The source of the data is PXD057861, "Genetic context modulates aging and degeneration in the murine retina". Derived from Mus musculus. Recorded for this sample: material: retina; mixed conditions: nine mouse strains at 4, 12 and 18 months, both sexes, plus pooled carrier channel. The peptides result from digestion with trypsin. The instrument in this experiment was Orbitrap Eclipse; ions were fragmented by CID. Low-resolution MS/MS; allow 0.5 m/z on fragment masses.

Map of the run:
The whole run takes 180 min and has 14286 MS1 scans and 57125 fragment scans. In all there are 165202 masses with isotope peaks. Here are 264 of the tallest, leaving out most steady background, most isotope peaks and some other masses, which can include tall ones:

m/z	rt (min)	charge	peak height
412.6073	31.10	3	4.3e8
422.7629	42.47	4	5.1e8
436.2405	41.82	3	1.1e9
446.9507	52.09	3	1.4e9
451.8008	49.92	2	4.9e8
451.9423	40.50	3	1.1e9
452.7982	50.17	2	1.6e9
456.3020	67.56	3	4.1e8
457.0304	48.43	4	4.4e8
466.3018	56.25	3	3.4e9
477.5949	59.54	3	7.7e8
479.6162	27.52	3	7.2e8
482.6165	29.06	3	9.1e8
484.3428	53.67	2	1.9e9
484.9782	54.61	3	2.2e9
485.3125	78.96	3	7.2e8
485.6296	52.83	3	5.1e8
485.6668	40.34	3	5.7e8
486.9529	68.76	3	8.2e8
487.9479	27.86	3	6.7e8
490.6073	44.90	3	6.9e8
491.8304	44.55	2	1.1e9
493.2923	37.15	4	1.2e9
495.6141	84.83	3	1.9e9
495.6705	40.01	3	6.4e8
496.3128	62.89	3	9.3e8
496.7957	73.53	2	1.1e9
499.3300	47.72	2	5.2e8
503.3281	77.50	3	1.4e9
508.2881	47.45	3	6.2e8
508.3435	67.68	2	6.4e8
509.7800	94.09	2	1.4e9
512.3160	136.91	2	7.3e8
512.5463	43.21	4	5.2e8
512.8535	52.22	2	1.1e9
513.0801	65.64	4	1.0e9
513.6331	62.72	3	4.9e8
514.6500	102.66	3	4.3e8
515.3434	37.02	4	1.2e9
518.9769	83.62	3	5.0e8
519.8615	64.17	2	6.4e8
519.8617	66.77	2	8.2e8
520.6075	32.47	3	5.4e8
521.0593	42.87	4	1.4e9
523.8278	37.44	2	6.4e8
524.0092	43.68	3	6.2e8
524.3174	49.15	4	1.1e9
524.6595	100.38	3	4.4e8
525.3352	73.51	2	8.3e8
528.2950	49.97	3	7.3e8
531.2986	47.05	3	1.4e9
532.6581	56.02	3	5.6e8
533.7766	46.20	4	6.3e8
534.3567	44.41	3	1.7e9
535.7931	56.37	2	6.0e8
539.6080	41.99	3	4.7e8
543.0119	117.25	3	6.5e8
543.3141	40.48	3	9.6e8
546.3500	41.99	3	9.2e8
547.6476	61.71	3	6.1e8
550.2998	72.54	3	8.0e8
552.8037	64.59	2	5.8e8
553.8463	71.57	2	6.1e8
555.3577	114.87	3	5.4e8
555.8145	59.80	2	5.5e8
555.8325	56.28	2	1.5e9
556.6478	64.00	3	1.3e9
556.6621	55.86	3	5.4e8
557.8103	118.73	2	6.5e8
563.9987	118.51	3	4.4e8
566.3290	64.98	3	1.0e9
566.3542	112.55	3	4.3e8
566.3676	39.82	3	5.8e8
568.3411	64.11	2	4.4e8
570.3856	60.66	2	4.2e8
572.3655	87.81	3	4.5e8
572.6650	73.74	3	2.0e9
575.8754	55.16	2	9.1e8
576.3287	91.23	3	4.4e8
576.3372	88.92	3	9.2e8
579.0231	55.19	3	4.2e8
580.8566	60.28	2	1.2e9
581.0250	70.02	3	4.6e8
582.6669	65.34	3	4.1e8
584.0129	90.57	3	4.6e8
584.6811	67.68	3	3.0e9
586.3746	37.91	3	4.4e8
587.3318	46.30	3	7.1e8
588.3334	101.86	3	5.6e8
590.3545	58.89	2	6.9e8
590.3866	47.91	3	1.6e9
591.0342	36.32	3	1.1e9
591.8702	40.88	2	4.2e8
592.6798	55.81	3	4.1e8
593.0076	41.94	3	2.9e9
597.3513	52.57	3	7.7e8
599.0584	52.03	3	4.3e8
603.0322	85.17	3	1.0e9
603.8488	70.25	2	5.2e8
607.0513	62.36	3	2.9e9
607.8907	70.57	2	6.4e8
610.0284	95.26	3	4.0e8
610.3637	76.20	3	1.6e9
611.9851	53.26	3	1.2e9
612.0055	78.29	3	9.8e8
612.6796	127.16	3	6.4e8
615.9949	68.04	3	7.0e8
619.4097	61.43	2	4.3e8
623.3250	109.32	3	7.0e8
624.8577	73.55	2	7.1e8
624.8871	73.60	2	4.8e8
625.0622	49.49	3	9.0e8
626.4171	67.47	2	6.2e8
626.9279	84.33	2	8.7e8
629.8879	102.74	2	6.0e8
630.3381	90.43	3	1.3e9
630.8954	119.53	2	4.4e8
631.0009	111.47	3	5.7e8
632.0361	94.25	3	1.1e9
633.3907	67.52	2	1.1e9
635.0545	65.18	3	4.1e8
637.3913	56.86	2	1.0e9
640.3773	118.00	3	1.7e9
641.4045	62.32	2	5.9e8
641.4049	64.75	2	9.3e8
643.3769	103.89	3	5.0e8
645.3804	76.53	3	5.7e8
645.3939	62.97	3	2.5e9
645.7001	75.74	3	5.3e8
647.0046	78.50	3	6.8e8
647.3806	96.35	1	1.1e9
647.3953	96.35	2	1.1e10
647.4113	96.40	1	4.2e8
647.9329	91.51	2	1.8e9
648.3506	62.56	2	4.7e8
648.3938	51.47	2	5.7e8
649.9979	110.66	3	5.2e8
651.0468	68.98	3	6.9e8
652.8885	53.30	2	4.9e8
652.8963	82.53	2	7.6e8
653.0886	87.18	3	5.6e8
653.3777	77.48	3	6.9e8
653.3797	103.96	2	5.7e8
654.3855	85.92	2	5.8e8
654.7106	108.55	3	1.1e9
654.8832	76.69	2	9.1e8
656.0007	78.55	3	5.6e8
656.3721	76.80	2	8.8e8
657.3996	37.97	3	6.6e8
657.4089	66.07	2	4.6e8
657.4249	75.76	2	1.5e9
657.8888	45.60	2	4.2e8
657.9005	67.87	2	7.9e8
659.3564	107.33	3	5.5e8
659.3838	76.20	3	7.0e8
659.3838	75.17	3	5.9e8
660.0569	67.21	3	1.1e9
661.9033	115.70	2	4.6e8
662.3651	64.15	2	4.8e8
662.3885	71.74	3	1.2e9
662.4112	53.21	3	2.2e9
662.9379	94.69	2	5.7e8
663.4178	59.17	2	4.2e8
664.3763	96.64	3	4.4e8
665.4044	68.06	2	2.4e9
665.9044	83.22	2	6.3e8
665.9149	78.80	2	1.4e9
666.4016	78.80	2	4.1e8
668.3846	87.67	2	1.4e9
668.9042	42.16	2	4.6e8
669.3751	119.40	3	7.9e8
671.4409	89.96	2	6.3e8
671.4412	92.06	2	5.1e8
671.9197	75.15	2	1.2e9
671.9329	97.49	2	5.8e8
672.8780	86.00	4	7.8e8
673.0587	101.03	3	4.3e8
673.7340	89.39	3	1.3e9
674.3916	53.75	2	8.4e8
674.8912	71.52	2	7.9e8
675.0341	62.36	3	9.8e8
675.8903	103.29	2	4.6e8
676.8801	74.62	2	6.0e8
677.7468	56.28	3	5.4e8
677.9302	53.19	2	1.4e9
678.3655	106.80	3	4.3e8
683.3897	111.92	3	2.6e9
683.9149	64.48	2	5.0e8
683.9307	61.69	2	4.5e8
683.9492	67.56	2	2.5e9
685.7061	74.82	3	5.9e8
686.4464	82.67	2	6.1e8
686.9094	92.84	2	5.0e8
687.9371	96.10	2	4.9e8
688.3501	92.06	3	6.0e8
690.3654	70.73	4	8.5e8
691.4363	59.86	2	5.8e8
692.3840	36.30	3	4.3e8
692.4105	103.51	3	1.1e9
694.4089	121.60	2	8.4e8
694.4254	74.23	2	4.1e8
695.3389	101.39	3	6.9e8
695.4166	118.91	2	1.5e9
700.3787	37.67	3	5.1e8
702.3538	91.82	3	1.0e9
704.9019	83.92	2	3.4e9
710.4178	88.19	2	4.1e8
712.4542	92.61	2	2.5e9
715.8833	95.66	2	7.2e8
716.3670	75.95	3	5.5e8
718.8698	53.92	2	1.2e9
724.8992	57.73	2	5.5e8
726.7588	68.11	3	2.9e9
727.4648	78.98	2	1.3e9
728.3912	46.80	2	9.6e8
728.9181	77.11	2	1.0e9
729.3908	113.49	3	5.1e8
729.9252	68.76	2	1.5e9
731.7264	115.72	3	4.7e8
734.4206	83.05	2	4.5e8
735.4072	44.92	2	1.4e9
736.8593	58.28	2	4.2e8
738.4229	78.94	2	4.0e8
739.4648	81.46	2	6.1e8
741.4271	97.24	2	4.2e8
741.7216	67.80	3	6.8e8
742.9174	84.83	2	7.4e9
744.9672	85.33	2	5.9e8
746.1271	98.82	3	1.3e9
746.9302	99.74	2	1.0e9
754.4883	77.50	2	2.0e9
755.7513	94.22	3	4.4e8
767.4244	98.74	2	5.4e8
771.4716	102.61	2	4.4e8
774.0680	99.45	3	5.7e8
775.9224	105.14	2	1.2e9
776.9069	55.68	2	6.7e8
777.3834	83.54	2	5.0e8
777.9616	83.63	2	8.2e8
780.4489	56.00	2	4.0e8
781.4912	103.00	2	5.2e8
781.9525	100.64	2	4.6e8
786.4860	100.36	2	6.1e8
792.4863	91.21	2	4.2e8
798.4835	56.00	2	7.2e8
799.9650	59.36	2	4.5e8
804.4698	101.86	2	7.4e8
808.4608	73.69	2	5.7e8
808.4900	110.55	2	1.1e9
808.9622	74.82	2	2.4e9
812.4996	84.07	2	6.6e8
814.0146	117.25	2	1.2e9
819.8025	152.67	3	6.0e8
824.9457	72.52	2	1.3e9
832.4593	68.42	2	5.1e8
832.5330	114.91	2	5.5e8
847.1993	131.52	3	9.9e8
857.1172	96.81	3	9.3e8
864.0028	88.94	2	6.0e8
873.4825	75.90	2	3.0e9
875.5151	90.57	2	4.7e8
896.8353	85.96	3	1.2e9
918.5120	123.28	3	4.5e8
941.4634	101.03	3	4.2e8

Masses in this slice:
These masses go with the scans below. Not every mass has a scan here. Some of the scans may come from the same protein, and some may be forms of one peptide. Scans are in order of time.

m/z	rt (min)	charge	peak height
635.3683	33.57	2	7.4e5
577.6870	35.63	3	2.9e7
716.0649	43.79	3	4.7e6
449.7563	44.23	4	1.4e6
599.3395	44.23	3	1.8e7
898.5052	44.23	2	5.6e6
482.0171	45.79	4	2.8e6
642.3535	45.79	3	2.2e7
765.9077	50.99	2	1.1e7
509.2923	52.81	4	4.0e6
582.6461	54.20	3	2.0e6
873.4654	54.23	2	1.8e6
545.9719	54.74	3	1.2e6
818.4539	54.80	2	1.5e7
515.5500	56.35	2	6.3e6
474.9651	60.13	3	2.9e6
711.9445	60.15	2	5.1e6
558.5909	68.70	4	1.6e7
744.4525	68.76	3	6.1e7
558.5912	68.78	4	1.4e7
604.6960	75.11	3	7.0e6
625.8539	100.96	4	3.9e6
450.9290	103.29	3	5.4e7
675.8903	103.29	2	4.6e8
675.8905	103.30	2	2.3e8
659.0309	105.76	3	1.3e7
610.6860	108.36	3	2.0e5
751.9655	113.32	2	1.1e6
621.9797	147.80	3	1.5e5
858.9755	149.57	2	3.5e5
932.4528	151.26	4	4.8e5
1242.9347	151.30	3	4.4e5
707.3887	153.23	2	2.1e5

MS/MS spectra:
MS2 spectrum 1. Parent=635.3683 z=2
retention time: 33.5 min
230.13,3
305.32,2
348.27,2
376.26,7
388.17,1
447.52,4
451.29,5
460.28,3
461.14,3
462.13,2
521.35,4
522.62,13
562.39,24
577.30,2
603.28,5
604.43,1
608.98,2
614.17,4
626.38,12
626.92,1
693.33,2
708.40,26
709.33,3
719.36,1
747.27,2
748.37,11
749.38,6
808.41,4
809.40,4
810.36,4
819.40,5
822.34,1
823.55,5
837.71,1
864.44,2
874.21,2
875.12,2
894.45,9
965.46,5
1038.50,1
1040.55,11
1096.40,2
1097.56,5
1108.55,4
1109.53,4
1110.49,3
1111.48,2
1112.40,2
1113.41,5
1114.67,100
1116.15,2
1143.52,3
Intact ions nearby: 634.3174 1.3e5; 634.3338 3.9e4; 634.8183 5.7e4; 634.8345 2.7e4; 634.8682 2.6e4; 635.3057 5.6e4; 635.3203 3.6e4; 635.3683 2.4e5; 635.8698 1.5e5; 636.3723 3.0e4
Fragment annotation: {"y1": 451.29, "y4": 708.40, "y5": 823.55, "y6": 894.45, "b1": 376.26, "b3": 562.39, "b5": 748.37, "b6": 819.40, "a1": 348.27, "p-H2O^2+": 626.38, "y4 isotope": 709.33, "b5 isotope": 749.38}
Call: (+304.21)-AADGEAK(+304.21) [0.95]

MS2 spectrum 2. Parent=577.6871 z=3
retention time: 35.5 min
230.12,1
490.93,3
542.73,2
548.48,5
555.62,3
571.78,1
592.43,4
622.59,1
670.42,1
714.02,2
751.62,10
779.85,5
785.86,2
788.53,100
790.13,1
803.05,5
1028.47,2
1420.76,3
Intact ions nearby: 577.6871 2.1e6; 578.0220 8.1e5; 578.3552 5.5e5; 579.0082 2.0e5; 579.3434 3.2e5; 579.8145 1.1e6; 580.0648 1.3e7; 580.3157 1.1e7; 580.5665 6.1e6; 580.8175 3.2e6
Fragment annotation: {"y2": 548.48, "y3^2+": 490.93, "y4^2+": 555.62, "b3": 622.59, "b4": 751.62, "b5^2+": 592.43}
Call: (+304.21)-STEEK(+304.21)PK(+304.21) [0.90]

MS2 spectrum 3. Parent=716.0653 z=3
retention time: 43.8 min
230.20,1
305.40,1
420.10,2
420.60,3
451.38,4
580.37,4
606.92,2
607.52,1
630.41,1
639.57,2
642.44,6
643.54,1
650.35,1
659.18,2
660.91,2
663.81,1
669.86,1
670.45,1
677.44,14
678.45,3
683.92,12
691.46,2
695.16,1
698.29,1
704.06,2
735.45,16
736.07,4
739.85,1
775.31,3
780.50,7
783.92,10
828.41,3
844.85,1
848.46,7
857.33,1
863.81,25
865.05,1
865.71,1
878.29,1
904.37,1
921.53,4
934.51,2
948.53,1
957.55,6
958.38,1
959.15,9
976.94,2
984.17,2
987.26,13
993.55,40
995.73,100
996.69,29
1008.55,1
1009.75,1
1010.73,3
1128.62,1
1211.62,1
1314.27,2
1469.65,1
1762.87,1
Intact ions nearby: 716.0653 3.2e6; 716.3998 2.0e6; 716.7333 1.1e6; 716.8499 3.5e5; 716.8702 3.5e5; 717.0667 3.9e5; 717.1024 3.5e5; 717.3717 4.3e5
Fragment annotation: {"y1": 451.38, "y2": 580.37, "y4": 780.50, "y5^2+": 606.92, "y6^2+": 642.44, "y8^2+": 735.45, "y10^2+": 828.41, "y11^2+": 863.81, "b4": 677.44, "b7": 934.51, "b8^2+": 683.92, "b11^2+": 848.46, "y3-H2O": 691.46, "b10^2+ or y9-H2O^2+": 783.92, "b4 isotope": 678.45}
Call: (+304.21)-DAADGEAK(+304.21)AEEK(+304.21) [0.99]

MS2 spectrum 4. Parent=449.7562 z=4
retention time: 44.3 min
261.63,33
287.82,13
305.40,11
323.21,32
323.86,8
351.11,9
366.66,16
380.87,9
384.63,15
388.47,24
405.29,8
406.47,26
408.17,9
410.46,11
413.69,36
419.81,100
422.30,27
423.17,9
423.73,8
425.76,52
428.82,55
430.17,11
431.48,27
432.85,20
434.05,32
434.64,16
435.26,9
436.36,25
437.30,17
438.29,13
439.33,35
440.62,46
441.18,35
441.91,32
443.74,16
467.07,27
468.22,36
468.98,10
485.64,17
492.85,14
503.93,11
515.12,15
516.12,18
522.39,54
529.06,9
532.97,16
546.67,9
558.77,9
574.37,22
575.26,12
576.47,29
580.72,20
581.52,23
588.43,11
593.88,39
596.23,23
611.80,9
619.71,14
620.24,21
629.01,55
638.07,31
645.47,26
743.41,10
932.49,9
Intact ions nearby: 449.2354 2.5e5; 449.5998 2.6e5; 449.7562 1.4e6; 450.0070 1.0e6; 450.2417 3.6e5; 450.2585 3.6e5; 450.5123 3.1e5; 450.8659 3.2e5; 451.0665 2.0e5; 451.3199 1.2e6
Fragment annotation: {"y2": 522.39, "y6^2+": 432.85, "y7^2+": 468.22, "y8^2+": 532.97, "b1": 406.47, "b3": 574.37, "b4": 645.47, "b6^2+": 431.48, "b7": 932.49, "b7^2+": 467.07, "b11^2+": 638.07, "b11-H2O^2+": 629.01, "y9^2+ or y3-NH3": 576.47}
Call: (+304.21)-TPAASEAPSSAAK(+304.21) [0.99]

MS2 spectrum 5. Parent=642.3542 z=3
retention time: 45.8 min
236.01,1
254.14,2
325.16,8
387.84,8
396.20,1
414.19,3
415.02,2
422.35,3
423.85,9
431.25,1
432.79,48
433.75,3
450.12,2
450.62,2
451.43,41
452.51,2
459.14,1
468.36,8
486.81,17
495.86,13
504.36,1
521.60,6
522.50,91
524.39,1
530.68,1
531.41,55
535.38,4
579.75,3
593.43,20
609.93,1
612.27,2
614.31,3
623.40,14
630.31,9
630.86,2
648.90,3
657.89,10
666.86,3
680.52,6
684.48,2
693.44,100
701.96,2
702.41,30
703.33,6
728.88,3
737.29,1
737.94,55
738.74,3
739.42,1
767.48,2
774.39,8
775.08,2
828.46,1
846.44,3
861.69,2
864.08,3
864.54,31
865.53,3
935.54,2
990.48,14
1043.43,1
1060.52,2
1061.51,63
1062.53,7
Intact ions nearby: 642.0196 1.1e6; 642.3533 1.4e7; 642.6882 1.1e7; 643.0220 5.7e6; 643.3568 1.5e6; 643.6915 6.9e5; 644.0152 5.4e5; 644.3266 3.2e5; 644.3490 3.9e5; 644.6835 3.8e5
Against scan 4, this peptide measures about 129.05 Da heavier. Recurring here: that scan's y2, y6^2+ and y7^2+. Moved by the same mass, divided by the ion's charge: that scan's b1 to 535.38 (b2 here), b4 to 774.39 (b5 here), b6^2+ to 495.86 (b7^2+ here), b7 to 1061.51 (b8 here), b7^2+ to 531.41 (b8^2+ here).
Fragment annotation: {"y1": 451.43, "y2": 522.50, "y3": 593.43, "y4": 680.52, "y5": 767.48, "y6": 864.54, "y6^2+": 432.79, "y7": 935.54, "y7^2+": 468.36, "b2": 535.38, "b5": 774.39, "b5^2+": 387.84, "b6": 861.69, "b7": 990.48, "b7^2+": 495.86, "b8": 1061.51, "b8^2+": 531.41, "b9^2+": 579.75, "b10^2+": 623.40, "b11^2+": 666.86, "b12^2+": 702.41, "b13^2+": 737.94, "y6-H2O": 846.44, "b7-H2O^2+": 486.81, "b11-H2O^2+": 657.89, "b12-H2O^2+": 693.44, "b13-H2O^2+": 728.88, "y1 isotope": 452.51, "y6 isotope": 865.53, "b8 isotope": 1062.53}
Call: (+304.21)-ETPAASEAPSSAAK(+304.21) [0.99]

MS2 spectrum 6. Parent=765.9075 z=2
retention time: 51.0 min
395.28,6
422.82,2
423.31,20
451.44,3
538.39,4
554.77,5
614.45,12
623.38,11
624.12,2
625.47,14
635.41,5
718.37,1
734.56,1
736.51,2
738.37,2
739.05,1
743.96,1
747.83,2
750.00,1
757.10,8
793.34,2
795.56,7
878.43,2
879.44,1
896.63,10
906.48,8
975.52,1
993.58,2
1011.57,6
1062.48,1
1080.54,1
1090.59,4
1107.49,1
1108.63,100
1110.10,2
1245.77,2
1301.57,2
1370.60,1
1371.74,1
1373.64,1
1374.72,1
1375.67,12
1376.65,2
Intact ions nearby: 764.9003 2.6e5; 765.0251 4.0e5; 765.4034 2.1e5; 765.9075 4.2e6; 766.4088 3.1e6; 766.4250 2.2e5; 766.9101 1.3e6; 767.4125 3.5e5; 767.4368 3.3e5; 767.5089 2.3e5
Fragment annotation: none
Call: unidentified

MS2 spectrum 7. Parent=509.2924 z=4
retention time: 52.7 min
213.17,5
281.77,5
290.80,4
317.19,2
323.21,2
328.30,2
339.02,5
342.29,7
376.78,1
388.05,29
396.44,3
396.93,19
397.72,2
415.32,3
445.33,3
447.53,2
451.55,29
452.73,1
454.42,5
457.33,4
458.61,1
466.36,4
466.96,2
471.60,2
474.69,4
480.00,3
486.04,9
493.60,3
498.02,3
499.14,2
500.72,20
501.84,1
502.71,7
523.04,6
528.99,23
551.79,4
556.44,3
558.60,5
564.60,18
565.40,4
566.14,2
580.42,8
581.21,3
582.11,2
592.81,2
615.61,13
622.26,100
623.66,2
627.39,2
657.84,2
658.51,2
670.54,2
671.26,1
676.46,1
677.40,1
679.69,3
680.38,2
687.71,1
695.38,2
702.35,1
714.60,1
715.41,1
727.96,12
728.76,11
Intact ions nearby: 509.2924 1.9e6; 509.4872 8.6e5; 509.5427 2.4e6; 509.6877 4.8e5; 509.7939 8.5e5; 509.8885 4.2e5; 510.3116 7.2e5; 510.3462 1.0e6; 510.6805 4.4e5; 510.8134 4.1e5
Fragment annotation: {"y1": 451.55, "y2": 580.42, "y4^2+": 396.93, "b2": 558.60, "b6^2+": 500.72, "b7^2+": 564.60, "b8^2+": 622.26, "b10^2+": 727.96, "y1 isotope": 452.73}
Call: (+304.21)-RPQVTLQDPDEK(+304.21) [0.98]

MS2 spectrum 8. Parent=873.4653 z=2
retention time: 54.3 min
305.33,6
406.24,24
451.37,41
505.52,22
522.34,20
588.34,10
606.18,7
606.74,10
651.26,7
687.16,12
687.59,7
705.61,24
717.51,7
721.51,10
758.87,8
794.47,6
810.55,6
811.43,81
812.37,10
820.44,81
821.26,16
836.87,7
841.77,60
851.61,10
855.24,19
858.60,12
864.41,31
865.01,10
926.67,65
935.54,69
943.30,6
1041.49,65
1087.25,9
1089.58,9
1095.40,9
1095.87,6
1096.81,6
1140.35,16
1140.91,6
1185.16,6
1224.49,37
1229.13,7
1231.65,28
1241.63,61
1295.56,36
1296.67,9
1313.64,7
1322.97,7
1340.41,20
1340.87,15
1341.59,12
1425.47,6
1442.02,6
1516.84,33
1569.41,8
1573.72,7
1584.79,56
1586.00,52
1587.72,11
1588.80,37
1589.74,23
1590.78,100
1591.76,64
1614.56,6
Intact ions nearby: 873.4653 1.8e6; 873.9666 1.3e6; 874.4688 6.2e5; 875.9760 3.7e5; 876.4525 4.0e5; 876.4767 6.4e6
Fragment annotation: {"y1": 451.37, "y2": 522.34, "y3": 651.26, "y4": 811.43, "y5": 926.67, "y6": 1041.49, "y8": 1241.63, "y9": 1340.87, "b1": 406.24, "b4": 705.61, "b5": 820.44, "b6": 935.54, "b7": 1095.40, "b8": 1224.49, "b9": 1295.56, "y4-NH3": 794.47, "b3-H2O": 588.34, "b4-H2O": 687.59, "p-H2O^2+": 864.41, "y4 isotope": 812.37, "b5 isotope": 821.26, "b9 isotope": 1296.67}
Call: (+304.21)-TVTVN(+0.98)DC(+57.02)EAK(+304.21) [0.99]

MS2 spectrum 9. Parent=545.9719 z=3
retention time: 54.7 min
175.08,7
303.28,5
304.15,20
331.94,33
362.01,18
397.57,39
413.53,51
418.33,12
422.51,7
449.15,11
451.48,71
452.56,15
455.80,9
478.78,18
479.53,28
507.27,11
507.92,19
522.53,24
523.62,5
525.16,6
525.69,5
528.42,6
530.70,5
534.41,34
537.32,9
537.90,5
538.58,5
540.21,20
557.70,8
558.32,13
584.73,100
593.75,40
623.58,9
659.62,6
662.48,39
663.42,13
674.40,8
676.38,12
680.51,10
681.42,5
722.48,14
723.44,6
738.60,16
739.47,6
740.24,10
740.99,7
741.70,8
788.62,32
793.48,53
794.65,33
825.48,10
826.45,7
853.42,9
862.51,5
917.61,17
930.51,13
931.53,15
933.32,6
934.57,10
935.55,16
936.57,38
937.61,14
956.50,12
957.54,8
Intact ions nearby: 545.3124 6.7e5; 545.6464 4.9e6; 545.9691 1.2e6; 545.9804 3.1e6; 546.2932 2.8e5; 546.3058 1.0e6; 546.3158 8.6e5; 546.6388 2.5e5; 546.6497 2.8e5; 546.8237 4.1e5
Fragment annotation: {"y1": 451.48, "y2": 522.53, "y3": 623.58, "y4": 680.51, "y5^2+": 422.51, "b5": 722.48, "b5^2+": 362.01, "b6": 793.48, "b6^2+": 397.57, "b7": 956.50, "b7^2+": 478.78, "b8^2+": 507.27, "b10^2+": 593.75, "b10-H2O^2+": 584.73, "p-H2O^3+": 540.21, "y1 isotope": 452.56, "y2 isotope": 523.62, "y4 isotope": 681.42, "b5 isotope": 723.44, "b6 isotope": 794.65, "b7 isotope": 957.54}
Call: (+304.21)-SAMGAAYGTAK(+304.21) [0.99]

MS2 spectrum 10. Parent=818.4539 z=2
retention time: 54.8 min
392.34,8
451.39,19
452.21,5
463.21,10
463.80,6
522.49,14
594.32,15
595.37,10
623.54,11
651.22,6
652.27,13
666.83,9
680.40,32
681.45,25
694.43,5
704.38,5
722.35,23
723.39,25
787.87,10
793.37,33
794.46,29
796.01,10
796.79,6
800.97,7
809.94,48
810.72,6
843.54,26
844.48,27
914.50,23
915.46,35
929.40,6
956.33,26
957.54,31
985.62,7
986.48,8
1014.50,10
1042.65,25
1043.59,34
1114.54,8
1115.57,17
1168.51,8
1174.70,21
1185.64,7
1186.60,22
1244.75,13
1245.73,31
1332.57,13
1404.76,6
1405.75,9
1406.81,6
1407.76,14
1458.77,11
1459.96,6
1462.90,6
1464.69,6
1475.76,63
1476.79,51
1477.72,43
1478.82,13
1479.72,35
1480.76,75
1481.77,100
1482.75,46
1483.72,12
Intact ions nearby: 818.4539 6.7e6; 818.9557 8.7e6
The same neutral mass as scan 9, in a different charge state and at about the same time. Recurring here: that scan's b5, b6, b7, y1 and y4.
Fragment annotation: {"y1": 451.39, "y4": 680.40, "y5": 843.54, "y6": 914.50, "y7": 985.62, "y8": 1042.65, "y10": 1244.75, "b1": 392.34, "b2": 463.21, "b3": 594.32, "b4": 651.22, "b5": 722.35, "b6": 793.37, "b7": 956.33, "b9": 1114.54, "b10": 1185.64, "b5-H2O": 704.38, "b10-NH3": 1168.51, "a5": 694.43, "y1 isotope": 452.21}
Call: (+304.21)-SAMGAAYGTAK(+304.21) [0.99]

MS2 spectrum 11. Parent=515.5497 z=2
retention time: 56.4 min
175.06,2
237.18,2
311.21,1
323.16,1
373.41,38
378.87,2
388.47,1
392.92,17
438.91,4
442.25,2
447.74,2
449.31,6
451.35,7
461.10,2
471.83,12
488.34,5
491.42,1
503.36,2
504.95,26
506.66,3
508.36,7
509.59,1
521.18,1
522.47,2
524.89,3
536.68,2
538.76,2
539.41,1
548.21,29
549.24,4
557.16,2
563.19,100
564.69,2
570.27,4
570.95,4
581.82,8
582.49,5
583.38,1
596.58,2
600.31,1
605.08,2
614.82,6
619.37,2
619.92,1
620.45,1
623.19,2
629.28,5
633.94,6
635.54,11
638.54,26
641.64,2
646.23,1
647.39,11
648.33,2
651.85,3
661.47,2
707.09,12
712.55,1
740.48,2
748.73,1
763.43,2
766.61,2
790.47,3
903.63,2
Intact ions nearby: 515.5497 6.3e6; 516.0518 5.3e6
Fragment annotation: none
Call: unknown

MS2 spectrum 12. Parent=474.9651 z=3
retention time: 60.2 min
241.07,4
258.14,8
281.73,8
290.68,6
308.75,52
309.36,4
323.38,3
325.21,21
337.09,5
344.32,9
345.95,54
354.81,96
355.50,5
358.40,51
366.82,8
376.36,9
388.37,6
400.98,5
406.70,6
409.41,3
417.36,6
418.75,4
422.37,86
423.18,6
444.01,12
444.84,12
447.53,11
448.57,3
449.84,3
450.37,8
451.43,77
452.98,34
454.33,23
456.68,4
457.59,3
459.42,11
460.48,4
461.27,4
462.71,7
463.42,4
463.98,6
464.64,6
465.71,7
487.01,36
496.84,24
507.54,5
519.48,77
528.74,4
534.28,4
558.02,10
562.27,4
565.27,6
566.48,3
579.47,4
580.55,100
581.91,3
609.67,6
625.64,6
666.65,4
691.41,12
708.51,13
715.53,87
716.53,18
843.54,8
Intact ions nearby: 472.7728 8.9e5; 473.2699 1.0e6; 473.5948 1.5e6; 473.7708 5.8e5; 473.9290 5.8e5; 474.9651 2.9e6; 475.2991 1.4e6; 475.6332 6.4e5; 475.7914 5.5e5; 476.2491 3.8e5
Fragment annotation: {"y1": 451.43, "y2": 580.55, "y3": 708.51, "y3^2+": 354.81, "y5^2+": 452.98, "b2": 519.48, "b4": 715.53, "b4^2+": 358.40, "b5": 843.54, "b5^2+": 422.37, "b6^2+": 487.01, "y3-NH3": 691.41, "y5-H2O^2+": 444.01, "b4 isotope": 716.53}
Call: (+304.21)-TLPVQEK(+304.21) [0.95]

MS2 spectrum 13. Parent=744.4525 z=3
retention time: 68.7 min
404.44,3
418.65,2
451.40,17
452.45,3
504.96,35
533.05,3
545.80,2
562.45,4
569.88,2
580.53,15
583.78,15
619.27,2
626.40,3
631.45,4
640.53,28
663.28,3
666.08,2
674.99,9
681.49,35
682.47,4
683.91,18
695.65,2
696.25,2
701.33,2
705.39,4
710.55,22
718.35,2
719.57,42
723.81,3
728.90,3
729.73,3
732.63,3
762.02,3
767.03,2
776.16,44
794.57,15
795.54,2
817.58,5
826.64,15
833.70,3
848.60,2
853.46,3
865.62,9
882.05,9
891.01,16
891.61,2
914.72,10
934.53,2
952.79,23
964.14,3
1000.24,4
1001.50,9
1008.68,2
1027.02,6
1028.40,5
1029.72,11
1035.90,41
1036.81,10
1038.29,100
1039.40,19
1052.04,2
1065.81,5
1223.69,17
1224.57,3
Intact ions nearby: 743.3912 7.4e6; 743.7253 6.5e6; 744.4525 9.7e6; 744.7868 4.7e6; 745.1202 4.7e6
Fragment annotation: {"y1": 451.40, "y2": 580.53, "y3": 681.49, "y4": 794.57, "y5": 865.62, "y6": 952.79, "y9": 1223.69, "y12^2+": 914.72, "b1": 404.44, "b4": 1008.68, "b4^2+": 504.96, "b7^2+": 640.53, "b8^2+": 683.91, "b9^2+": 719.57, "b10^2+": 776.16, "b11^2+": 826.64, "b12^2+": 891.01, "y2-H2O": 562.45, "b7-H2O^2+": 631.45, "b8-H2O^2+": 674.99, "b9-H2O^2+": 710.55, "b10-H2O^2+": 767.03, "b11-H2O^2+": 817.58, "b12-H2O^2+": 882.05, "y8^2+ or b6^2+": 583.78, "y1 isotope": 452.45, "y3 isotope": 682.47, "y4 isotope": 795.54, "y9 isotope": 1224.57}
Call: (+304.21)-VK(+304.21)GDGTISAITEK(+304.21) [0.99]

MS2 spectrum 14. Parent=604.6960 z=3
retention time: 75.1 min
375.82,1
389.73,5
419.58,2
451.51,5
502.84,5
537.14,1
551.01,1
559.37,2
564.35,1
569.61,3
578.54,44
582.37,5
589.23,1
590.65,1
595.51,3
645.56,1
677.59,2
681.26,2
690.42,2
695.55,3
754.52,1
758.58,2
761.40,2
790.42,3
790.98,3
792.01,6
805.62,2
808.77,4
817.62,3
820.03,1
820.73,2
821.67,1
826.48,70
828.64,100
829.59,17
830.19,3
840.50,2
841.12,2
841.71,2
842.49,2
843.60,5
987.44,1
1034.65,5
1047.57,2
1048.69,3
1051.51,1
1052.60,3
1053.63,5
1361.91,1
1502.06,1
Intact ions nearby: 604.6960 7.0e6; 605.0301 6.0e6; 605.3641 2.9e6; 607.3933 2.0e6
Fragment annotation: {"y1": 451.51, "y2": 582.37, "y3": 695.55, "y4": 808.77, "y6": 1034.65, "b4^2+": 389.73, "b6^2+": 502.84, "b7^2+": 559.37, "b9": 1361.91}
Call: (+304.21)-SVMRPELIMK(+304.21) [0.90]

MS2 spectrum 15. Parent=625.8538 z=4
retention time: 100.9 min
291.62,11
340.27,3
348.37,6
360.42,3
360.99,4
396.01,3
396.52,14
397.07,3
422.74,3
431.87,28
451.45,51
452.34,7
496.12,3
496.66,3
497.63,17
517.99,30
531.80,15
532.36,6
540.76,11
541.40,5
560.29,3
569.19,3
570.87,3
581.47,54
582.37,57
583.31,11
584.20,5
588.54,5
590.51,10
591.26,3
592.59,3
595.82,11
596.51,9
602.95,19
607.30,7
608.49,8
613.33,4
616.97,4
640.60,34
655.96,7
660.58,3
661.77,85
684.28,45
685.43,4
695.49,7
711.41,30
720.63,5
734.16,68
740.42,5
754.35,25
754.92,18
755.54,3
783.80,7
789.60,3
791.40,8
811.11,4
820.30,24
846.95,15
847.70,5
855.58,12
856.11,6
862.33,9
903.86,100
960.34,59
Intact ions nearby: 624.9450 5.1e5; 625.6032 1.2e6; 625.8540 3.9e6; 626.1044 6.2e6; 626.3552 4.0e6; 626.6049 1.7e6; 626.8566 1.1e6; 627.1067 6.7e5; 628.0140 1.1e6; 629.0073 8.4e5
Compared with scan 14, the neutral mass is about 688.32 Da heavier. Recurring here: that scan's y1, y2 and y3. Shifted by that mass, divided by the ion's charge: that scan's b4^2+ to 734.16 (b12^2+ here), b7^2+ to 903.86 (b15^2+ here).
Fragment annotation: {"y1": 451.45, "y2": 582.37, "y2^2+": 291.62, "y3": 695.49, "y6^2+": 517.99, "y7^2+": 595.82, "y9^2+": 711.41, "y10^2+": 754.35, "y11^2+": 820.30, "y12^2+": 855.58, "b4": 607.30, "b6": 791.40, "b7": 862.33, "b7^2+": 431.87, "b9^2+": 540.76, "b10^2+": 590.51, "b11^2+": 655.96, "b12^2+": 734.16, "b15^2+": 903.86, "b16^2+": 960.34, "b9-H2O^2+": 531.80, "b10-H2O^2+": 581.47, "y1 isotope": 452.34, "y2 isotope": 583.31}
Call: (+304.21)-SGTGIAAMSVMRPELIMK(+304.21) [0.99]

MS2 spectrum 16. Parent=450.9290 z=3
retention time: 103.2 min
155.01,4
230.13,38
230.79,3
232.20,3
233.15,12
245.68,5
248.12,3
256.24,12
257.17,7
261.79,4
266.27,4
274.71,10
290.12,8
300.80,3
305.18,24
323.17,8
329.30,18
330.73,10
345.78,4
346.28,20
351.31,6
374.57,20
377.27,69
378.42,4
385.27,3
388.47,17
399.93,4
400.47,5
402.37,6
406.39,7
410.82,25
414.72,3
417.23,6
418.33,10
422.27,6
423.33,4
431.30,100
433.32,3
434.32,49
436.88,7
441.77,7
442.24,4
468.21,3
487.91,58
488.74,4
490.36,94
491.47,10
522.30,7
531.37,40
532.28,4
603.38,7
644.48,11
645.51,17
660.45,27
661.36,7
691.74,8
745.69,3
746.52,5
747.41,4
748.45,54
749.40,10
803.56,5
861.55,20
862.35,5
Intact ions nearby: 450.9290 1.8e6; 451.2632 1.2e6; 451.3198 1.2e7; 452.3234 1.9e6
Fragment annotation: {"y2": 290.12, "y3": 377.27, "y4": 490.36, "y4^2+": 245.68, "y5": 603.38, "y6": 660.45, "y6^2+": 330.73, "y7^2+": 410.82, "b1": 418.33, "b3^2+": 346.28, "b4": 748.45, "b4^2+": 374.57, "b5": 861.55, "b5^2+": 431.30, "b6^2+": 487.91, "b2 or b7^2+": 531.37, "y3 isotope": 378.42, "y4 isotope": 491.47, "y6 isotope": 661.36, "b4 isotope": 749.40, "b5 isotope": 862.35}
Call: (+304.21)-LLC(+57.02)GLLSDR [0.99]

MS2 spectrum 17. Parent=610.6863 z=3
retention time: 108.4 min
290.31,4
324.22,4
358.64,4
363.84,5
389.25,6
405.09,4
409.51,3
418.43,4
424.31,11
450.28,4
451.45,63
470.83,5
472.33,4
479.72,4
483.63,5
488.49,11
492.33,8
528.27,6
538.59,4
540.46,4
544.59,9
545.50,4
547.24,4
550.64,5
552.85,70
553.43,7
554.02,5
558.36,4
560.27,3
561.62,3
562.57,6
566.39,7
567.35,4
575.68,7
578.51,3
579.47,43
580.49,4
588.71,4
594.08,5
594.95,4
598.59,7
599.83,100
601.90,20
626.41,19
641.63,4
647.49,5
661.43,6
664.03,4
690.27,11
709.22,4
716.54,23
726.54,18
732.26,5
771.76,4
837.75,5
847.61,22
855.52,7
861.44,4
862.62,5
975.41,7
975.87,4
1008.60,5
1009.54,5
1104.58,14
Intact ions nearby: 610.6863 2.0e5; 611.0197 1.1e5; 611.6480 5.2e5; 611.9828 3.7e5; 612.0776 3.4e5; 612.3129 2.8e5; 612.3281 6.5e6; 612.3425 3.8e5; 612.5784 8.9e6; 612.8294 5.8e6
Fragment annotation: {"y1": 451.45, "y2": 579.47, "y3": 726.54, "y4": 855.52, "y5^2+": 492.33, "b1": 418.43, "b4": 716.54, "b5": 847.61, "b5^2+": 424.31, "b6^2+": 488.49, "b7": 1104.58, "b7^2+": 552.85, "b8^2+": 626.41, "b9^2+": 690.27, "y2 isotope": 580.49}
Call: (+304.21)-LQGLMQEFQK(+304.21) [0.99]

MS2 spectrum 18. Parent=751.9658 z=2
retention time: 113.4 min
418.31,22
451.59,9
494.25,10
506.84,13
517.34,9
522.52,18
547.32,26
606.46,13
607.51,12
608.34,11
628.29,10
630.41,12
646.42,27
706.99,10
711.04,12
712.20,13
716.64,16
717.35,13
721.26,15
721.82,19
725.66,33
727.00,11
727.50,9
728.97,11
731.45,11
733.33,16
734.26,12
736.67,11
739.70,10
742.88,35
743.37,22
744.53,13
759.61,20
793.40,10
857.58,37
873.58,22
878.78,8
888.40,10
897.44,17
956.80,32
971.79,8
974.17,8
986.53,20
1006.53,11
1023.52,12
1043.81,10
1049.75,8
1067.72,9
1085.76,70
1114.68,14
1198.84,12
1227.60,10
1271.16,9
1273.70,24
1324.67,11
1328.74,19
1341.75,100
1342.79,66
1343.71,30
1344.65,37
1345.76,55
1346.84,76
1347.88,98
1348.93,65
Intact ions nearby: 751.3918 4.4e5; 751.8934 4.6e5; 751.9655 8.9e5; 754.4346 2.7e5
Fragment annotation: {"y5": 517.34, "y6": 630.41, "y8": 857.58, "y9": 956.80, "y10": 1085.76, "b1": 418.31, "b2": 547.32, "b3": 646.42, "b4": 759.61, "b5": 873.58, "b6": 986.53, "b7": 1043.81, "b8": 1114.68, "b9": 1227.60, "b10": 1328.74, "b3-H2O": 628.29, "a4": 731.45, "p-H2O^2+": 742.88}
Call: (+304.21)-LEVLNLGALTR [0.99]

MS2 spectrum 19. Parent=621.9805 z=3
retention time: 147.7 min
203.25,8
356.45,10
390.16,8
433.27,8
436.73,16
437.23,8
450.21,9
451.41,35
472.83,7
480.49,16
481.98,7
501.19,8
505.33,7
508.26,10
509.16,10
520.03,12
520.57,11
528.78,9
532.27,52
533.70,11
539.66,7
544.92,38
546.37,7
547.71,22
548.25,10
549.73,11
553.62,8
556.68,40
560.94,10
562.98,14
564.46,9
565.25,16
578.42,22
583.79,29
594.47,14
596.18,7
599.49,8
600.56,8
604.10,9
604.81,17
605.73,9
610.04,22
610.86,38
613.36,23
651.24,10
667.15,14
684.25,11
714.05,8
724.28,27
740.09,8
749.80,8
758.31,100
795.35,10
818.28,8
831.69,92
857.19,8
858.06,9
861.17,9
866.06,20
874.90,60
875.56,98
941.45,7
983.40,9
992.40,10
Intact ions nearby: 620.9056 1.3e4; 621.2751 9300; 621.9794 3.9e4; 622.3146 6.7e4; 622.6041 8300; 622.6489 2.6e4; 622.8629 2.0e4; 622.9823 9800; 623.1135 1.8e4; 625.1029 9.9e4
Fragment annotation: {"y2": 203.25, "y6": 758.31, "y8": 992.40, "b1": 433.27, "b2": 532.27, "b6^2+": 480.49, "b7^2+": 553.62, "b9^2+": 684.25, "b11^2+": 831.69, "b12^2+": 874.90, "b6-H2O": 941.45, "b7-H2O^2+": 544.92, "b12-H2O^2+": 866.06}
Call: (+304.21)-QVPNESFFNFFSP [0.99]

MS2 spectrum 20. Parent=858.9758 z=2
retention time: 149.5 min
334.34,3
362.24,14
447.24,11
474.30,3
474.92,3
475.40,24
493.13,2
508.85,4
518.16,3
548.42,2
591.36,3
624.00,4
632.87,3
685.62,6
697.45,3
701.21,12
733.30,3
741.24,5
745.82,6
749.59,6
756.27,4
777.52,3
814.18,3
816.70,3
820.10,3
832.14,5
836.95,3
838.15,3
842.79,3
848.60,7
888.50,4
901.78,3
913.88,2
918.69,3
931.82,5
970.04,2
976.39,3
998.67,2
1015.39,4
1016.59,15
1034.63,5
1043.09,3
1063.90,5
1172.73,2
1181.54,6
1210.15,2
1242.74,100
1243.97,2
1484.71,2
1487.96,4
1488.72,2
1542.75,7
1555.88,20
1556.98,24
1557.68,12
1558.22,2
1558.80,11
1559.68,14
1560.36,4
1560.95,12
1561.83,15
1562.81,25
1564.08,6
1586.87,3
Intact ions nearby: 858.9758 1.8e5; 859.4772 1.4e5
Fragment annotation: {"y7": 1016.59, "y7^2+": 508.85, "y9": 1242.74, "b1": 362.24, "b2": 475.40, "b4": 701.21, "b5": 848.60, "b6": 1034.63, "b7": 1181.54, "b10": 1542.75, "y7-H2O": 998.67, "a1": 334.34, "a2": 447.24}
Call: (+304.21)-GIPEFWFTIFR [0.99]

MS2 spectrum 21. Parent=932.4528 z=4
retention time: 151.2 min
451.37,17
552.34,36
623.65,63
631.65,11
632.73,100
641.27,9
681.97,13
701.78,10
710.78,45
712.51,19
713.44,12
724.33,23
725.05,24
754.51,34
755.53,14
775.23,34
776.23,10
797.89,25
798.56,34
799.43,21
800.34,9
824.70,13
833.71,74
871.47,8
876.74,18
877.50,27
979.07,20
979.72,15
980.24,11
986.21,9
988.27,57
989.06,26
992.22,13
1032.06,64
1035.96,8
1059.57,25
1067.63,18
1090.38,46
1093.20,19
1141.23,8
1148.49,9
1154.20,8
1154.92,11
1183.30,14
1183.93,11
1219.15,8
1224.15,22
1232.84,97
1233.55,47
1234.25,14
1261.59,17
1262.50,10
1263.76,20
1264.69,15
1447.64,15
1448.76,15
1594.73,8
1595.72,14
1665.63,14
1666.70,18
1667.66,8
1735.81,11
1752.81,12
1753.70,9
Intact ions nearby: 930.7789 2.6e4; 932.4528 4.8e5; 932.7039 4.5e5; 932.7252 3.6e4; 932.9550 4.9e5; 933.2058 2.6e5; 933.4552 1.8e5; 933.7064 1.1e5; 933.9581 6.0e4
Fragment annotation: {"y1": 451.37, "y2": 552.34, "y3": 623.65, "y4": 754.51, "y9": 1263.76, "y9^2+": 632.73, "y10^2+": 681.97, "y11^2+": 710.78, "y12^2+": 775.23, "y13^2+": 824.70, "y16^2+": 988.27, "y21^2+": 1233.55, "b6": 1148.49, "b7": 1261.59, "b9": 1447.64, "b10": 1594.73, "b11": 1665.63, "b11^2+": 833.71, "b12": 1752.81, "b16^2+": 1090.38, "b17^2+": 1154.92, "b18^2+": 1183.30, "b19^2+": 1232.84, "y16-H2O^2+": 979.07, "b12-NH3": 1735.81, "b19-H3PO4^2+": 1183.93, "y4 isotope": 755.53, "b7 isotope": 1262.50, "y9 isotope": 1264.69, "b9 isotope": 1448.76, "b11 isotope": 1666.70, "b12 isotope": 1753.70}
Call: (+304.21)-WNS(+79.97)NDFIDAFASPTEVEGVPDPTVMATK(+304.21) [0.90]

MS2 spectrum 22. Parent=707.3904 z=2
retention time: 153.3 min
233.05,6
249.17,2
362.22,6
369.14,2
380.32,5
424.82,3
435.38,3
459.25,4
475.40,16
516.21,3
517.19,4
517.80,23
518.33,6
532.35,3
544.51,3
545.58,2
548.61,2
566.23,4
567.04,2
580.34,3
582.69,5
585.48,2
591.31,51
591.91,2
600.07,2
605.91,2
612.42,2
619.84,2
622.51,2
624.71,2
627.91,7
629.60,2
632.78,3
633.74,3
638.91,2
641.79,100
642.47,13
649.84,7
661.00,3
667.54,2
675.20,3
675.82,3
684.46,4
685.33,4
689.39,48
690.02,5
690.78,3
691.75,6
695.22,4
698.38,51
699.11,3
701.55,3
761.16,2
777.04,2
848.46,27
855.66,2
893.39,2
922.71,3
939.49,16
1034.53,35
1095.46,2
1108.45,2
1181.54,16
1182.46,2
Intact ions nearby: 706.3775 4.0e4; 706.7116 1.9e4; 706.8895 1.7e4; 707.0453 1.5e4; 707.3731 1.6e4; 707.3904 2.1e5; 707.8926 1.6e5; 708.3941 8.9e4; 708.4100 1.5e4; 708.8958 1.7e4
Compared with scan 20, the neutral mass is about 303.17 Da lighter. The peaks in common include scan 20's b2, b5, b6 and b7. Shifted by that mass: that scan's y9 to 939.49 (y7 here).
Fragment annotation: {"y2": 233.05, "y3": 380.32, "y4": 566.23, "y7": 939.49, "b2": 475.40, "b5": 848.46, "b6": 1034.53, "b7": 1181.54, "y8-H2O^2+ or b6^2+": 517.80, "p-H2O^2+": 698.38, "b7 isotope": 1182.46}
Call: (+304.21)-GIPEFWFTI [0.99]

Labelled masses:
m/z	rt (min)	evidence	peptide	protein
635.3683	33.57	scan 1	(+304.21)-AADGEAK(+304.21)	Basp1
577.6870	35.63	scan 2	(+304.21)-STEEK(+304.21)PK(+304.21)	Basp1
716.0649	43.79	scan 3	(+304.21)-DAADGEAK(+304.21)AEEK(+304.21)	Basp1
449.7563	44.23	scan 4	(+304.21)-TPAASEAPSSAAK(+304.21)	Basp1
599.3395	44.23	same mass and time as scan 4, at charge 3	(+304.21)-TPAASEAPSSAAK(+304.21)	Basp1
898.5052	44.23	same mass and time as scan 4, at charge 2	(+304.21)-TPAASEAPSSAAK(+304.21)	Basp1
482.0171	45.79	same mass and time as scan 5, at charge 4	(+304.21)-ETPAASEAPSSAAK(+304.21)	Basp1
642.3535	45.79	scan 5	(+304.21)-ETPAASEAPSSAAK(+304.21)	Basp1
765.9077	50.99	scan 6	unlabelled	-
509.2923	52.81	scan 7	(+304.21)-RPQVTLQDPDEK(+304.21)	Cyb5r1
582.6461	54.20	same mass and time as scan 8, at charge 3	(+304.21)-TVTVN(+0.98)DC(+57.02)EAK(+304.21)	Slc6a11
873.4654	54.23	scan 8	(+304.21)-TVTVN(+0.98)DC(+57.02)EAK(+304.21)	Slc6a11
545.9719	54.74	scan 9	(+304.21)-SAMGAAYGTAK(+304.21)	Atp6v0c
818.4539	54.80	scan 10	(+304.21)-SAMGAAYGTAK(+304.21)	Atp6v0c
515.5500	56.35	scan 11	unlabelled	-
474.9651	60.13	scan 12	(+304.21)-TLPVQEK(+304.21)	Ndufv3
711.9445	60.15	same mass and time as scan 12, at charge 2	(+304.21)-TLPVQEK(+304.21)	Ndufv3
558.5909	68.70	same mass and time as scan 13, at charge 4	(+304.21)-VK(+304.21)GDGTISAITEK(+304.21)	Slc6a11
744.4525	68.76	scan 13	(+304.21)-VK(+304.21)GDGTISAITEK(+304.21)	Slc6a11
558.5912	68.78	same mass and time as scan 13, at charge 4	(+304.21)-VK(+304.21)GDGTISAITEK(+304.21)	Slc6a11
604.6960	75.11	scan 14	(+304.21)-SVMRPELIMK(+304.21)	Atp6v0c
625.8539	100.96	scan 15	(+304.21)-SGTGIAAMSVMRPELIMK(+304.21)	Atp6v0c
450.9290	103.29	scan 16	(+304.21)-LLC(+57.02)GLLSDR	Mif
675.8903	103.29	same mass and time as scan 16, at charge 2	(+304.21)-LLC(+57.02)GLLSDR	Mif
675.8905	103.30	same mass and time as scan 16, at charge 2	(+304.21)-LLC(+57.02)GLLSDR	Mif
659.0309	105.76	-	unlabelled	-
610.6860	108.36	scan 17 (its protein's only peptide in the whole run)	(+304.21)-LQGLMQEFQK(+304.21)	Akap9 (rests on one peptide)
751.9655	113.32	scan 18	(+304.21)-LEVLNLGALTR	Phlpp2
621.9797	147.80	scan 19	(+304.21)-QVPNESFFNFFSP	Nap1l4
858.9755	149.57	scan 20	(+304.21)-GIPEFWFTIFR	Nap1l4
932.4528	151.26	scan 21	(+304.21)-WNS(+79.97)NDFIDAFASPTEVEGVPDPTVMATK(+304.21)	Pitpnm1
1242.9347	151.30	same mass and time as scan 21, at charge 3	(+304.21)-WNS(+79.97)NDFIDAFASPTEVEGVPDPTVMATK(+304.21)	Pitpnm1
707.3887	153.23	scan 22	(+304.21)-GIPEFWFTI	Nap1l4

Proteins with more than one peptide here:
- Scans 1, 2, 3, 4 and 5: 5 peptides of Brain acid soluble protein 1 (Basp1, Q91XV3). These scans cover residues 54-72 and 182-195 of its 226 residues.
- Scans 8 and 13: 2 peptides of Sodium- and chloride-dependent GABA transporter 3 (Slc6a11, P31650). These scans cover residues 601-623 of its 627 residues.
- Scans 9, 10, 14 and 15: 3 peptides of V-type proton ATPase 16 kDa proteolipid subunit c (Atp6v0c, P63082). These scans cover residues 26-54 of its 155 residues.
- Scans 19, 20 and 22: 3 peptides of Nucleosome assembly protein 1-like 4 (Nap1l4, Q78ZA7). These scans cover residues 158-168 and 283-295 of its 375 residues.